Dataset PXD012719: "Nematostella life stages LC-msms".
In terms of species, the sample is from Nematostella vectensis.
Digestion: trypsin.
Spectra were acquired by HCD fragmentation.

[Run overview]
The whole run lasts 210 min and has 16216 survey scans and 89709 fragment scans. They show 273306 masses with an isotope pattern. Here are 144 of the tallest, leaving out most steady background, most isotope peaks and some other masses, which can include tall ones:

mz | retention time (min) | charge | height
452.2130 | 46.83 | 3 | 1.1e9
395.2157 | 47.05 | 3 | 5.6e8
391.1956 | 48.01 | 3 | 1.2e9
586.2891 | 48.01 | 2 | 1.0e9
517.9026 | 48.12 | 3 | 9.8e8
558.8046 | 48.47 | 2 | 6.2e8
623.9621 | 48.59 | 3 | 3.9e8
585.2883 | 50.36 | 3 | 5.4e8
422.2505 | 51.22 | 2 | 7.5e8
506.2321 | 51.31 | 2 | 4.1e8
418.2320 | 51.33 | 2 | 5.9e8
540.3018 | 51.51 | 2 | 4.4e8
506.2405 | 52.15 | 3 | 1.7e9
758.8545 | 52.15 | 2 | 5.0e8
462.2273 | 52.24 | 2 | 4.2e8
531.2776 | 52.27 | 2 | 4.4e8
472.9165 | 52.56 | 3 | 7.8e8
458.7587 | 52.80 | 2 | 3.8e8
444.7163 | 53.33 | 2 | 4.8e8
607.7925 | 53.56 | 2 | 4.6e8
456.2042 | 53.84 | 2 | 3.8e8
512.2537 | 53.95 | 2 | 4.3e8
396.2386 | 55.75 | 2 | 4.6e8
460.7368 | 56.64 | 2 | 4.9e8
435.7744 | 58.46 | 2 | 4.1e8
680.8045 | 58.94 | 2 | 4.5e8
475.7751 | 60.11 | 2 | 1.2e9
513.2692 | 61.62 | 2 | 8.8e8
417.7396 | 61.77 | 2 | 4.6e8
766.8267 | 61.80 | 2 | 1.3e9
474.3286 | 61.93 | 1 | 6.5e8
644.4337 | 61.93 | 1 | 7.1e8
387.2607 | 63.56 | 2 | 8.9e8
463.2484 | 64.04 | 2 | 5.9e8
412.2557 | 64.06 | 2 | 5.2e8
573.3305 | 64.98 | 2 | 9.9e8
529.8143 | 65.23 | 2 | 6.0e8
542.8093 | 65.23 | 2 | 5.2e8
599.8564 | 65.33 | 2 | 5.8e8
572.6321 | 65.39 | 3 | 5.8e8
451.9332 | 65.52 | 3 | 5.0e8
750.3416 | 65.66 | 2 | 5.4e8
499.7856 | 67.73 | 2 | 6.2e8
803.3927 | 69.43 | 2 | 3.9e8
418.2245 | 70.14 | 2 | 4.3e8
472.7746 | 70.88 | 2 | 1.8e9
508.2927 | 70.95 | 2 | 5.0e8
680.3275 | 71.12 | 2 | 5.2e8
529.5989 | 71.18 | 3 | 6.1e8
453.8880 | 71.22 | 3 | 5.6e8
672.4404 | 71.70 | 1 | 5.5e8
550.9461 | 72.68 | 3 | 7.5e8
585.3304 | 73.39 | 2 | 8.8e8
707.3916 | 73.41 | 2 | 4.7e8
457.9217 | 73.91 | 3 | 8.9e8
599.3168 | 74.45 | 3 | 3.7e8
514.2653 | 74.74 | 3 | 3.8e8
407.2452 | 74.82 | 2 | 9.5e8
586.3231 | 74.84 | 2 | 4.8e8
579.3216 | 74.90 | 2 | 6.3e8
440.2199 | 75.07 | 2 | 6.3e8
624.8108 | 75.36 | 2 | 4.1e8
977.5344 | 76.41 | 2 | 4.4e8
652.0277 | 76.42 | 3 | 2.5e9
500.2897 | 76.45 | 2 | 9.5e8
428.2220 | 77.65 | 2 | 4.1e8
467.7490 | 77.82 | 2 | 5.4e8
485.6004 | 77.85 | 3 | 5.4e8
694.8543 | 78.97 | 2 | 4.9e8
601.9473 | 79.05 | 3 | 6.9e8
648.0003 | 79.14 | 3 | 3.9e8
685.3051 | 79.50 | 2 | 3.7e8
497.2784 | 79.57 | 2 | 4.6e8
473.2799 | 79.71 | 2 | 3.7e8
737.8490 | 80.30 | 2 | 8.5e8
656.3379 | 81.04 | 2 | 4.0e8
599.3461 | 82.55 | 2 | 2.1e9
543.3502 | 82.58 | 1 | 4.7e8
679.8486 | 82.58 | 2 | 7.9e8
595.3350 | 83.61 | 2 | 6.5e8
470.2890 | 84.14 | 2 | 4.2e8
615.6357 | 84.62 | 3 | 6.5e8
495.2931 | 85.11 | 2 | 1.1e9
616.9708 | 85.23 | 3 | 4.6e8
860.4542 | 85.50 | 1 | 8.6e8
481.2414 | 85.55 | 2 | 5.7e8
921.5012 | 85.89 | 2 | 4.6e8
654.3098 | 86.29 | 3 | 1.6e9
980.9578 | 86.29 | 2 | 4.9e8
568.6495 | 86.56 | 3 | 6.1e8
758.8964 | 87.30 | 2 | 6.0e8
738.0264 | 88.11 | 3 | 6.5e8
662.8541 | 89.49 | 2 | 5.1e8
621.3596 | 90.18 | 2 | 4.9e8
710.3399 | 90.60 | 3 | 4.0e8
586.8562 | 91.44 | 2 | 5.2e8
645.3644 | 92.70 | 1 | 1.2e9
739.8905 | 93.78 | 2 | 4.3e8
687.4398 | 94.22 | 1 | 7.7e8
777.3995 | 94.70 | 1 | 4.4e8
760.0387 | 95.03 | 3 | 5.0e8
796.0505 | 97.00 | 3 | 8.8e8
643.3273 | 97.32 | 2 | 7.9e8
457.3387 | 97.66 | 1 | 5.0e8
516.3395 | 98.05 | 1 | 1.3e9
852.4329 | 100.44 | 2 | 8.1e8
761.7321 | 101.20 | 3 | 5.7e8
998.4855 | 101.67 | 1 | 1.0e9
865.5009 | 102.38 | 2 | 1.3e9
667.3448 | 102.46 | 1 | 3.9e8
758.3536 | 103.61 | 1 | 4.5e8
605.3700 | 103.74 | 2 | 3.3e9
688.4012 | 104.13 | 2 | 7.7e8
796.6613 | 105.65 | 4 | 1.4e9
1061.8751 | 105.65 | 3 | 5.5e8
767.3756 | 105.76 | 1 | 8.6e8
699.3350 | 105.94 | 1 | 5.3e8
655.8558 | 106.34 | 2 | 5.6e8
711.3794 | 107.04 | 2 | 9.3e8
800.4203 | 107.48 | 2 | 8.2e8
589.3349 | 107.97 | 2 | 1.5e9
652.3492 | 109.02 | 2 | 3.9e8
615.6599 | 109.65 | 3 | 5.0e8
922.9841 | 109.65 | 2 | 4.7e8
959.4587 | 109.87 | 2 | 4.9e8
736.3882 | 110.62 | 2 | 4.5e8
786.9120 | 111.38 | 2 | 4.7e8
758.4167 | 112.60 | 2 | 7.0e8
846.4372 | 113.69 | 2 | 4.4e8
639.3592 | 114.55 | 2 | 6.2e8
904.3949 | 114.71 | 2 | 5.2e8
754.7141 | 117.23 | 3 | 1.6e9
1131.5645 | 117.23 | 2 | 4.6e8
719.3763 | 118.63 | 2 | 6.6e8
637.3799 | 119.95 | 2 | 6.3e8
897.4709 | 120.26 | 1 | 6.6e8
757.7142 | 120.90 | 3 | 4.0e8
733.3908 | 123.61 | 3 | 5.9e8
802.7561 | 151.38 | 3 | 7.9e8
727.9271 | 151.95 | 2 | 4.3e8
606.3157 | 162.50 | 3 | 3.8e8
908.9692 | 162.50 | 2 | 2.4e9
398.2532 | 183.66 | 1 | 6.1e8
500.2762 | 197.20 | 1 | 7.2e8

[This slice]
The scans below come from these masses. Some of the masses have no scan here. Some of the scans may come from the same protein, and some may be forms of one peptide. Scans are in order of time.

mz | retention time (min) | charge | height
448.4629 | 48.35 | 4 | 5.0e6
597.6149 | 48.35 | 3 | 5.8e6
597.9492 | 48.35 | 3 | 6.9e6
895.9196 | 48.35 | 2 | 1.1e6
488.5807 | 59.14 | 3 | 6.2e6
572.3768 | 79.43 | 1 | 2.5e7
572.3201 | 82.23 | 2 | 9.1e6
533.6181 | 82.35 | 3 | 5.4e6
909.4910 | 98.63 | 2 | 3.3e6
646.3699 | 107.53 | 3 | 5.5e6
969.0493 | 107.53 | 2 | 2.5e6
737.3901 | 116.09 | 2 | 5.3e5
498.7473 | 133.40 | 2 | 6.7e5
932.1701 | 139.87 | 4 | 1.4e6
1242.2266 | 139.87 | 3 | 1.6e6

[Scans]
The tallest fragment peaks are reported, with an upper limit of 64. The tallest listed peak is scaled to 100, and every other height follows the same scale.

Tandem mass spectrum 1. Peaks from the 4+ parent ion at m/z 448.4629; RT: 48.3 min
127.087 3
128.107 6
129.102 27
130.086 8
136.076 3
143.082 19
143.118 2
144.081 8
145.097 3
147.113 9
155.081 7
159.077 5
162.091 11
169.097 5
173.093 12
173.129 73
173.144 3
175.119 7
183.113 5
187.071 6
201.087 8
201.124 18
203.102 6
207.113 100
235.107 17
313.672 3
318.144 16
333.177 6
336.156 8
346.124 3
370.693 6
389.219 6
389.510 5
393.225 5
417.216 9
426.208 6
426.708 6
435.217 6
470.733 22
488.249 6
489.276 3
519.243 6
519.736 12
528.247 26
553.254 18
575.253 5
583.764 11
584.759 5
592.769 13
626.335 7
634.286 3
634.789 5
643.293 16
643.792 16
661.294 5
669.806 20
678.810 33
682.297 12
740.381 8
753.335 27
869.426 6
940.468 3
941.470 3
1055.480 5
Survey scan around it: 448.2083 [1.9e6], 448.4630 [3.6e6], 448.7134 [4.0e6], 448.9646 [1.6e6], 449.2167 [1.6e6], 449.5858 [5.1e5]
Peak labels: {"y_1": 147.113, "y_3": 333.177, "y_4": 489.276, "y_5": 626.335, "y_5^2": 313.672, "y_6": 740.381, "y_6^2": 370.693, "y_7": 869.426, "y_8": 940.468, "y_8^2": 470.733, "y_9": 1055.480, "y_9^2": 528.247, "y_10^2": 592.769, "y_11^2": 643.293, "y_12^2": 678.810, "y_15^4": 426.708, "b_2": 235.107, "b_3": 336.156, "y_1-18": 129.102, "y_1-17": 130.086, "y_7-18^2": 426.208, "y_9-18^2": 519.243, "y_9-17^2": 519.736, "y_10-18^2": 583.764, "y_11-18^2": 634.286, "y_12-18^2": 669.806, "b_3-18": 318.144, "b_4-18": 417.216, "b_5-18": 488.249, "a_2": 207.113, "AT-28 internal": 145.097, "AT-18 internal": 155.081, "DA-28 internal": 159.077, "AT internal": 173.093, "TV-28 internal": 173.129, "TV-18 internal": 183.113, "DA internal": 187.071, "AE internal": 201.087, "TV internal": 201.124, "TED internal": 346.124, "y_11^2 M+1": 643.792, "y_8 M+1": 941.470}
Suggested sequence: SFTVATEDAENHRGEK [99%]

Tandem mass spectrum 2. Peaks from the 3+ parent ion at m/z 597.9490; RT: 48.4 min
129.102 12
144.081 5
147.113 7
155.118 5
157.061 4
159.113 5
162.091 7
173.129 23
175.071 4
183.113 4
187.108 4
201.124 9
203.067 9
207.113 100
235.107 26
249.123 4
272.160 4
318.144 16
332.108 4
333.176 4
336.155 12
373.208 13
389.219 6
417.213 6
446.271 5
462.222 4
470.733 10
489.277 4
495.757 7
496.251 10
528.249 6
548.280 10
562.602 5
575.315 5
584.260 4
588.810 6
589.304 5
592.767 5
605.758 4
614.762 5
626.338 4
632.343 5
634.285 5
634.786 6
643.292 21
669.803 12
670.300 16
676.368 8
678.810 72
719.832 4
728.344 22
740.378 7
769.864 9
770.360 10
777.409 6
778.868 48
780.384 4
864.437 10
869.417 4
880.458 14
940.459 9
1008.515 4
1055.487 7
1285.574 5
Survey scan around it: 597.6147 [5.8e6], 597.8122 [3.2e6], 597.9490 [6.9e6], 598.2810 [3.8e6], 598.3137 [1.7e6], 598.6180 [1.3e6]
Peak labels: {"y_1": 147.113, "y_3": 333.176, "y_4": 489.277, "y_5": 626.338, "y_6": 740.378, "y_7": 869.417, "y_8": 940.459, "y_8^2": 470.733, "y_9": 1055.487, "y_9^2": 528.249, "y_10^2": 592.767, "y_11": 1285.574, "y_11^2": 643.292, "y_12^2": 678.810, "y_13^2": 728.344, "y_14^2": 778.868, "b_2": 235.107, "b_3": 336.155, "y_1-18": 129.102, "y_8-17^2": 462.222, "y_10-17^2": 584.260, "y_11-18^2": 634.285, "y_12-18^2": 669.803, "y_12-17^2": 670.300, "y_13-17^2": 719.832, "y_14-18^2": 769.864, "y_14-17^2": 770.360, "b_3-18": 318.144, "b_4-18": 417.213, "a_2": 207.113, "TV-28 internal": 173.129, "TV-18 internal": 183.113, "TV internal": 201.124, "FT internal": 249.123, "TVA internal": 272.160, "TVAT internal": 373.208, "y_11-18^2 M+1": 634.786}
Suggested sequence: SFTVATEDAENHRGEK via the M+1 peak [99%]

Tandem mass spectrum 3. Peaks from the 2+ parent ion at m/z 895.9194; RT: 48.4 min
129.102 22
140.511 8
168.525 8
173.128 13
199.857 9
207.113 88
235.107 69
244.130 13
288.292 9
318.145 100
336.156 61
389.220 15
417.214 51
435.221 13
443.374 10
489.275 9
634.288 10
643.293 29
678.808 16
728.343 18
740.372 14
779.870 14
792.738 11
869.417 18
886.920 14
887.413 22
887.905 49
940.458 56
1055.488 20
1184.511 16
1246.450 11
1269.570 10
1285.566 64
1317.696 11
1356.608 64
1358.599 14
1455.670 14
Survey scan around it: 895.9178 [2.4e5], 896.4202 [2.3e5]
The same neutral mass as scan 1, at another charge and at about the same time. The peaks in common include that scan's b_3, y_4, y_6, y_7, y_8, y_9, y_11^2 and y_12^2.
Peak labels: {"y_4": 489.275, "y_6": 740.372, "y_7": 869.417, "y_8": 940.458, "y_9": 1055.488, "y_10": 1184.511, "y_11": 1285.566, "y_11^2": 643.293, "y_12": 1356.608, "y_12^2": 678.808, "y_13": 1455.670, "y_13^2": 728.343, "b_2": 235.107, "b_3": 336.156, "b_4": 435.221, "y_1-18": 129.102, "y_11-18^2": 634.288, "b_3-18": 318.145, "b_4-18": 417.214, "a_2": 207.113, "precursor-18^2": 886.920, "precursor-17^2": 887.413}
Suggested sequence: SFTVATEDAENHRGEK [99%]

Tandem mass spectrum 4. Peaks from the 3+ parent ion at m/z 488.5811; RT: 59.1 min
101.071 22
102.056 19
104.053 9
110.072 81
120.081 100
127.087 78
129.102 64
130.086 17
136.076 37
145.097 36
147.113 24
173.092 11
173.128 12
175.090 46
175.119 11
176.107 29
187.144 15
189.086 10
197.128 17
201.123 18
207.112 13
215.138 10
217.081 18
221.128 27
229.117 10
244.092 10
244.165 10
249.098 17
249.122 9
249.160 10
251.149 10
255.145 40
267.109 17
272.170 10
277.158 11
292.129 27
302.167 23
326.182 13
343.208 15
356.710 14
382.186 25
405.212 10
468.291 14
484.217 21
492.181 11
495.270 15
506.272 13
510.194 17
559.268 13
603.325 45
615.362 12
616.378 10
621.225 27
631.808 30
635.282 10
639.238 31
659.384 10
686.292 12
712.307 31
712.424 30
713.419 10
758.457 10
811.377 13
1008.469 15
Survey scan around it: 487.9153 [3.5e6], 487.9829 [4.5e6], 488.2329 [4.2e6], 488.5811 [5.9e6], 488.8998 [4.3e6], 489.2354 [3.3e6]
Peak labels: {"y_1": 147.113, "y_4": 468.291, "y_5": 615.362, "y_6^2": 356.710, "b_2": 267.109, "b_4": 510.194, "b_5": 639.238, "y_1-18": 129.102, "y_1-17": 130.086, "y_2-17": 201.123, "b_2-18": 249.098, "b_4-18": 492.181, "b_5-18": 621.225, "a_1": 102.056, "PFH internal": 382.186, "LPFH internal": 495.270, "H immonium": 110.072, "F immonium": 120.081}
Suggested sequence: EHENELPFHIAK [99%]

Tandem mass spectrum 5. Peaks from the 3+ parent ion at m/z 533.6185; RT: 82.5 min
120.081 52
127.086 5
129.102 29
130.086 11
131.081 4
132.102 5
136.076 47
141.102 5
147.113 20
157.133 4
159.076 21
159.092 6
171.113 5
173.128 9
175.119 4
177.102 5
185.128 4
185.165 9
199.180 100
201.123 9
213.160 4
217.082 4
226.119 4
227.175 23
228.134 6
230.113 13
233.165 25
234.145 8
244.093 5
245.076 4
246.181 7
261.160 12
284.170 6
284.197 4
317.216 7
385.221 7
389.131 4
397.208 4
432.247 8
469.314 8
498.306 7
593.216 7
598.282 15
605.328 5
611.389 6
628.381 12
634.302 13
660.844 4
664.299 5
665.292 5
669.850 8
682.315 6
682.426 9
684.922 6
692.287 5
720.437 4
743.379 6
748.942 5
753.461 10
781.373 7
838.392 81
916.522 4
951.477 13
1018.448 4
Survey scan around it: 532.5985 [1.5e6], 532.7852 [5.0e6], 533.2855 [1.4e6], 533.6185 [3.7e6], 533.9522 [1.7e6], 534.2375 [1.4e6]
Peak labels: {"y_1": 147.113, "y_2": 284.170, "y_3": 385.221, "y_4": 498.306, "y_5": 611.389, "y_6": 682.426, "y_7": 753.461, "y_8": 916.522, "b_8": 682.315, "y_1-18": 129.102, "y_1-17": 130.086, "b_8-18": 664.299, "b_8-17": 665.292, "a_2": 141.102, "Y immonium": 136.076}
Suggested sequence: APDGNGGLYAALLTHK via the M+1 peak [99%]

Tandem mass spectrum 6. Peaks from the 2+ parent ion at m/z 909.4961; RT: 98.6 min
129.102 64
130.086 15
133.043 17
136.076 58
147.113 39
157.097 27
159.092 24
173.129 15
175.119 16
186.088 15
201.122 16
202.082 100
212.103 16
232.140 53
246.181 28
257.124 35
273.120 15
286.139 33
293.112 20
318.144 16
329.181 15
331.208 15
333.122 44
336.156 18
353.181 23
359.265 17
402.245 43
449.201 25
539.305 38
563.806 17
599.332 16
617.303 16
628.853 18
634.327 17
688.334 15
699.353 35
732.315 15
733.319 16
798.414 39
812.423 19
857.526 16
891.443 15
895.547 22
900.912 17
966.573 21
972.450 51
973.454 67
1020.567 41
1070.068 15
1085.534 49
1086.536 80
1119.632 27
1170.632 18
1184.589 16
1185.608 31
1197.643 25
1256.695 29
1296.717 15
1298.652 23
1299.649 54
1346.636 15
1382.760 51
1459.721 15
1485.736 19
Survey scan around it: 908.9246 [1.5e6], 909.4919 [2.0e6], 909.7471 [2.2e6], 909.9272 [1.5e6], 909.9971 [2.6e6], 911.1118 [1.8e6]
Peak labels: {"y_1": 147.113, "y_2": 246.181, "y_3": 359.265, "y_9": 1020.567, "y_10": 1119.632, "y_11": 1256.695, "y_11^2": 628.853, "b_2": 157.097, "b_3": 286.139, "b_4": 449.201, "b_6": 699.353, "b_7": 798.414, "b_12": 1346.636, "b_13": 1459.721, "y_1-17": 130.086, "a_2": 129.102, "Y immonium": 136.076}
Suggested sequence: GVEYIHVYGVDNILVK [99%]

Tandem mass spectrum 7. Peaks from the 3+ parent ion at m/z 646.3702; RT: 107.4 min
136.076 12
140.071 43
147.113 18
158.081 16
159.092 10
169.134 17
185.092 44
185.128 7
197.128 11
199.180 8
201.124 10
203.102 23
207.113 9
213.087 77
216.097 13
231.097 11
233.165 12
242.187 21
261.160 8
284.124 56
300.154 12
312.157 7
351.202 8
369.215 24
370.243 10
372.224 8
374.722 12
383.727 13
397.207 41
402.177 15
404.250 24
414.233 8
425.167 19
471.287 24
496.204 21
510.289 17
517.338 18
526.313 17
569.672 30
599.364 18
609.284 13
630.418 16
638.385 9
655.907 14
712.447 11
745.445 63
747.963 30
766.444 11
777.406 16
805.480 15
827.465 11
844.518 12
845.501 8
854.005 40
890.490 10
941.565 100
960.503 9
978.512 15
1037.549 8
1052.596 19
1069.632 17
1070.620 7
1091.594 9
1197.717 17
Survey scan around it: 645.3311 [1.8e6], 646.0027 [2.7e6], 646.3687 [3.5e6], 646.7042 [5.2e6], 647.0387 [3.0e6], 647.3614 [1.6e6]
Peak labels: {"y_1": 147.113, "y_4": 404.250, "y_5": 517.338, "y_6": 630.418, "y_7": 745.445, "y_8": 844.518, "y_9": 941.565, "y_9^2": 471.287, "y_10": 1069.632, "y_11": 1197.717, "y_11^2": 599.364, "y_12^2": 655.907, "y_13^2": 712.447, "y_14^2": 747.963, "y_15^2": 805.480, "y_16^2": 854.005, "y_16^3": 569.672, "b_2": 231.097, "y_2-18": 242.187, "y_10-17": 1052.596, "y_10-18^2": 526.313, "b_2-18": 213.087, "b_4-18": 425.167, "b_5-18": 496.204, "b_6-18": 609.284, "a_2": 203.102, "a_3": 300.154, "PV-28 internal": 169.134, "AI internal": 185.128, "PV internal": 197.128, "IS internal": 201.124, "PDA internal": 284.124, "PVD internal": 312.157, "IKQ internal": 370.243, "PDAI internal": 397.207, "PDAII internal": 510.289, "PDAIIK internal": 638.385}
Suggested sequence: ETPDAIIKQPVDIISGLK [99%]

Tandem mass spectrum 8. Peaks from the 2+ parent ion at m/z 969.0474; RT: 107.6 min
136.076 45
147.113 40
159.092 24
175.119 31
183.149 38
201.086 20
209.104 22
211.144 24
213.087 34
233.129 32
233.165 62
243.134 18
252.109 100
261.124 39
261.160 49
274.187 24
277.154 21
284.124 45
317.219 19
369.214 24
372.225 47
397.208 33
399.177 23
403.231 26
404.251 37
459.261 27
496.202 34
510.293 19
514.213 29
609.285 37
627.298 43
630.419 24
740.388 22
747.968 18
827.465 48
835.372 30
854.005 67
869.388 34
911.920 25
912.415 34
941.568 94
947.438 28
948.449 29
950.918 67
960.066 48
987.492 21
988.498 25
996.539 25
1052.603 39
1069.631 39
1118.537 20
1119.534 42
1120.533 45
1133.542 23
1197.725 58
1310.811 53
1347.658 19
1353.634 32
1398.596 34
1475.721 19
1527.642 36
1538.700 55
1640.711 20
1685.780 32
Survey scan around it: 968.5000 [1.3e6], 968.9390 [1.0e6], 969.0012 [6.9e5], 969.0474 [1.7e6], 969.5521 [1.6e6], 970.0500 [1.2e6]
Same neutral mass as scan 7, in a different charge state and at about the same time. Recurring here: scan 7's y_1, y_4, y_6, y_9, y_10, y_11, y_14^2 and y_16^2.
Peak labels: {"y_1": 147.113, "y_3": 317.219, "y_4": 404.251, "y_6": 630.419, "y_9": 941.568, "y_10": 1069.631, "y_11": 1197.725, "y_12": 1310.811, "y_14^2": 747.968, "y_16^2": 854.005, "b_5": 514.213, "b_6": 627.298, "b_7": 740.388, "b_9": 996.539, "y_10-17": 1052.603, "b_2-18": 213.087, "b_5-18": 496.202, "b_6-18": 609.285, "PDA internal": 284.124, "PDAI internal": 397.208, "PDAII internal": 510.293}
Suggested sequence: ETPDAIIKQPVDIISGLK [99%]

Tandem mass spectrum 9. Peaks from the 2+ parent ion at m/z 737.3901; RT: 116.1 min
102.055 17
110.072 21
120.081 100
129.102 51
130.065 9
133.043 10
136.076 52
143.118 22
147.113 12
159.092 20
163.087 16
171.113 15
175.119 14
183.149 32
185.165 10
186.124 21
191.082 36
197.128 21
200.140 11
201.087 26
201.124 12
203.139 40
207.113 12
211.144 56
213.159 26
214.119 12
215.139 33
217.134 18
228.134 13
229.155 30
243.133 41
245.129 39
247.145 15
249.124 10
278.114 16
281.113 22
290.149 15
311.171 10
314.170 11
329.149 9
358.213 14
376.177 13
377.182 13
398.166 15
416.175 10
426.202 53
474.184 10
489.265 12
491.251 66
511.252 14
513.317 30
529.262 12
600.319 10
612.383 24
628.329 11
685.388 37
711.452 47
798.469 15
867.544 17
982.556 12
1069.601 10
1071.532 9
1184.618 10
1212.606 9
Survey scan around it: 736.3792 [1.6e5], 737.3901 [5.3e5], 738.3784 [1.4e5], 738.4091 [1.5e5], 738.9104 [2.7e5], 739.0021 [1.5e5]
Peak labels: {"y_1": 175.119, "y_5": 513.317, "y_6": 612.383, "y_7": 711.452, "y_9": 867.544, "y_11": 1069.601, "y_12": 1184.618, "b_1": 191.082, "b_2": 290.149, "a_1": 163.087, "a_3": 377.182, "F immonium": 120.081}
Suggested sequence: [Carbamyl]-FVDSDGVVVPAVAR [90%]

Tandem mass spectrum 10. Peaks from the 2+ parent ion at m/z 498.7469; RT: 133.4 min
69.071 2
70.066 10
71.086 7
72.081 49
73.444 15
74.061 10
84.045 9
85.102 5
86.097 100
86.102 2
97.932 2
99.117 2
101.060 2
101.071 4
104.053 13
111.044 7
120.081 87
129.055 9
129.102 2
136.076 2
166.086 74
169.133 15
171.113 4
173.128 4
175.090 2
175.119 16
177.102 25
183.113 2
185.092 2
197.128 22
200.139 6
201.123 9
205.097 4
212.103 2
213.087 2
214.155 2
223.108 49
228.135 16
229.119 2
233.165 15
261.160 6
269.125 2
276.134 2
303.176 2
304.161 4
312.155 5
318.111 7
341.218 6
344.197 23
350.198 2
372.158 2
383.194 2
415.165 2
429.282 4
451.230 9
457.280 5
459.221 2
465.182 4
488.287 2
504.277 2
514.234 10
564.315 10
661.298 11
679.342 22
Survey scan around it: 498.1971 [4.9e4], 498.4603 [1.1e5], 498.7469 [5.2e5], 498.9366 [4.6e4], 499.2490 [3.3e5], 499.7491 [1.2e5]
Peak labels: {"y_1": 166.086, "y_2": 223.108, "b_3": 318.111, "b_4": 415.165, "b_5": 514.234, "b_6": 661.298, "y_2-18": 205.097, "a_2": 175.090, "PV-28 internal": 169.133, "IG internal": 171.113, "DP-28 internal": 185.092, "PV internal": 197.128, "DP internal": 213.087, "FI-28 internal": 233.165, "FI internal": 261.160, "DPV internal": 312.155, "PVF internal": 344.197, "ADPV internal": 383.194, "PVFI internal": 457.280, "DPVF internal": 459.221, "P immonium": 70.066, "V immonium": 72.081, "L/I immonium": 86.097, "M immonium": 104.053, "F immonium": 120.081}
Suggested sequence: MADPVFIGF [99%]

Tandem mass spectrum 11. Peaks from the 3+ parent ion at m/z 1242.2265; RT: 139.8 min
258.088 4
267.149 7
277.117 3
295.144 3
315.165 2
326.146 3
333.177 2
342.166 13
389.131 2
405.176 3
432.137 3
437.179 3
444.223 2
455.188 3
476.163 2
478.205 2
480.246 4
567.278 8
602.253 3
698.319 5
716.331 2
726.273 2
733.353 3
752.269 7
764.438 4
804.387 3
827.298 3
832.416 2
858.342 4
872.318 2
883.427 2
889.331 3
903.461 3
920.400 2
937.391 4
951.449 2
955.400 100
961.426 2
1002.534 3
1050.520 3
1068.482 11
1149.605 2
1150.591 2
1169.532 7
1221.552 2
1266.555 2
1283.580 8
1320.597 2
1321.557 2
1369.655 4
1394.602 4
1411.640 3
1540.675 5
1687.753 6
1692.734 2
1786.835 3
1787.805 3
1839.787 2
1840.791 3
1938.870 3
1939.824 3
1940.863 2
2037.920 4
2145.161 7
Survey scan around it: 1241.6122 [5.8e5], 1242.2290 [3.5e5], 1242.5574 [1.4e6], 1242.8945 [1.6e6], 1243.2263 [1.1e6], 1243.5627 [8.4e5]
Peak labels: {"y_3": 333.177, "y_4": 480.246, "y_5": 567.278, "y_6": 698.319, "y_7": 858.342, "y_8": 955.400, "y_8^2": 478.205, "y_9": 1068.482, "y_10": 1169.532, "y_11": 1283.580, "y_12": 1411.640, "y_13": 1540.675, "y_14": 1687.753, "y_15": 1786.835, "b_2": 295.144, "b_6": 726.273, "b_7": 889.331, "b_11": 1321.557, "b_14": 1692.734, "b_15": 1839.787, "b_15^2": 920.400, "b_16": 1938.870, "b_17": 2037.920, "b_20^2": 1221.552, "y_3-18": 315.165, "y_8-18": 937.391, "y_11-17": 1266.555, "y_12-17": 1394.602, "b_7-17": 872.318, "b_16-17^2": 961.426, "b_22-17^2": 1320.597, "a_2": 267.149, "FE internal": 277.117, "PC[Carbamidomethyl]M internal": 389.131, "FEQ internal": 405.176, "SDND internal": 432.137, "PC[Carbamidomethyl]MS internal": 476.163, "b_15 M+1": 1840.791}
Suggested sequence: FFSDNDYFGLDKENFVVFEQNTIPC[Carbamidomethyl]MSFEGK [99%]

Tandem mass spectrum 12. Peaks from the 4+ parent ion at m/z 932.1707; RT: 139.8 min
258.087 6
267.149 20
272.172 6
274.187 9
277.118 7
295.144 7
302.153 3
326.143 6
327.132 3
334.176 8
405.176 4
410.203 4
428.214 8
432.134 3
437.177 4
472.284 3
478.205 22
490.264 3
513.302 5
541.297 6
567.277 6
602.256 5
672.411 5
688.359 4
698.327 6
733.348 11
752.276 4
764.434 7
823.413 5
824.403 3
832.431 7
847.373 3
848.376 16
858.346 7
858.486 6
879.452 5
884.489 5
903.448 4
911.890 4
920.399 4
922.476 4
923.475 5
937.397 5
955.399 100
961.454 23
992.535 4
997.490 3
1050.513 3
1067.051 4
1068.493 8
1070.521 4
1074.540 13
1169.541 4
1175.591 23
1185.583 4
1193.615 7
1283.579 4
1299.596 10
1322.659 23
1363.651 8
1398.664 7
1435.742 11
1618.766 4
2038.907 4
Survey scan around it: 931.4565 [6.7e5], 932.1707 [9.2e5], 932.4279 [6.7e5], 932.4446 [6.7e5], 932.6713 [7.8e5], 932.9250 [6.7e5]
Peak labels: {"y_5": 567.277, "y_6": 698.327, "y_7": 858.346, "y_8": 955.399, "y_8^2": 478.205, "y_9": 1068.493, "y_10": 1169.541, "y_11": 1283.579, "b_2": 295.144, "b_15^2": 920.399, "y_8-18": 937.397, "b_15-17^2": 911.890, "a_2": 267.149, "FEQ internal": 405.176, "SDND internal": 432.134, "PC[Carbamidomethyl]MSFE internal": 752.276}
Suggested sequence: FFSDNDYFGLDKENFVVFEQNTIPC[Carbamidomethyl]MSFEGK via the M+1 peak [80%]

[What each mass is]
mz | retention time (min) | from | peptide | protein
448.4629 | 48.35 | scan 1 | SFTVATEDAENHRGEK | UDP-N-acetylglucosamine diphosphorylase (A7RL26)
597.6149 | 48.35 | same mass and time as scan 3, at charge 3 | SFTVATEDAENHRGEK | UDP-N-acetylglucosamine diphosphorylase (A7RL26)
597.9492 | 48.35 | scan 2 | SFTVATEDAENHRGEK via the M+1 peak | UDP-N-acetylglucosamine diphosphorylase (A7RL26)
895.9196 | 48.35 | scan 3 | SFTVATEDAENHRGEK | UDP-N-acetylglucosamine diphosphorylase (A7RL26)
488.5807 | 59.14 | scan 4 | EHENELPFHIAK | UDP-N-acetylglucosamine diphosphorylase (A7RL26)
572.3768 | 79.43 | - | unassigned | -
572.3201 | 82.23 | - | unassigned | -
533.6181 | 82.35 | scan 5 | APDGNGGLYAALLTHK via the M+1 peak | UDP-N-acetylglucosamine diphosphorylase (A7RL26)
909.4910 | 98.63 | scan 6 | GVEYIHVYGVDNILVK | UDP-N-acetylglucosamine diphosphorylase (A7RL26)
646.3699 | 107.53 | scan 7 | ETPDAIIKQPVDIISGLK | Succinate--CoA ligase [ADP-forming] subunit beta, mitochondrial (A7S8F2)
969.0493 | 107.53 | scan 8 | ETPDAIIKQPVDIISGLK | Succinate--CoA ligase [ADP-forming] subunit beta, mitochondrial (A7S8F2)
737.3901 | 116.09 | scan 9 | [Carbamyl]-FVDSDGVVVPAVAR | UDP-N-acetylglucosamine diphosphorylase (A7RL26)
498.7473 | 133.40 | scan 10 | MADPVFIGF | UDP-N-acetylglucosamine diphosphorylase (A7RL26)
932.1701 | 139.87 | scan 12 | FFSDNDYFGLDKENFVVFEQNTIPC[Carbamidomethyl]MSFEGK via the M+1 peak (uncertain) | UDP-N-acetylglucosamine diphosphorylase (A7RL26), if the peptide is right
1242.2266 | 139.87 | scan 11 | FFSDNDYFGLDKENFVVFEQNTIPC[Carbamidomethyl]MSFEGK | UDP-N-acetylglucosamine diphosphorylase (A7RL26)

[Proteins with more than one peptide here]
- Scans 1, 2, 3, 4, 5, 6, 9, 10 and 11: 7 peptides of UDP-N-acetylglucosamine diphosphorylase (NEMVEDRAFT_v1g85624, A7RL26). These scans cover residues 48-63, 176-206, 218-233, 242-266, 343-354 and 438-451 of its 483 residues. Scan 12 may belong here too.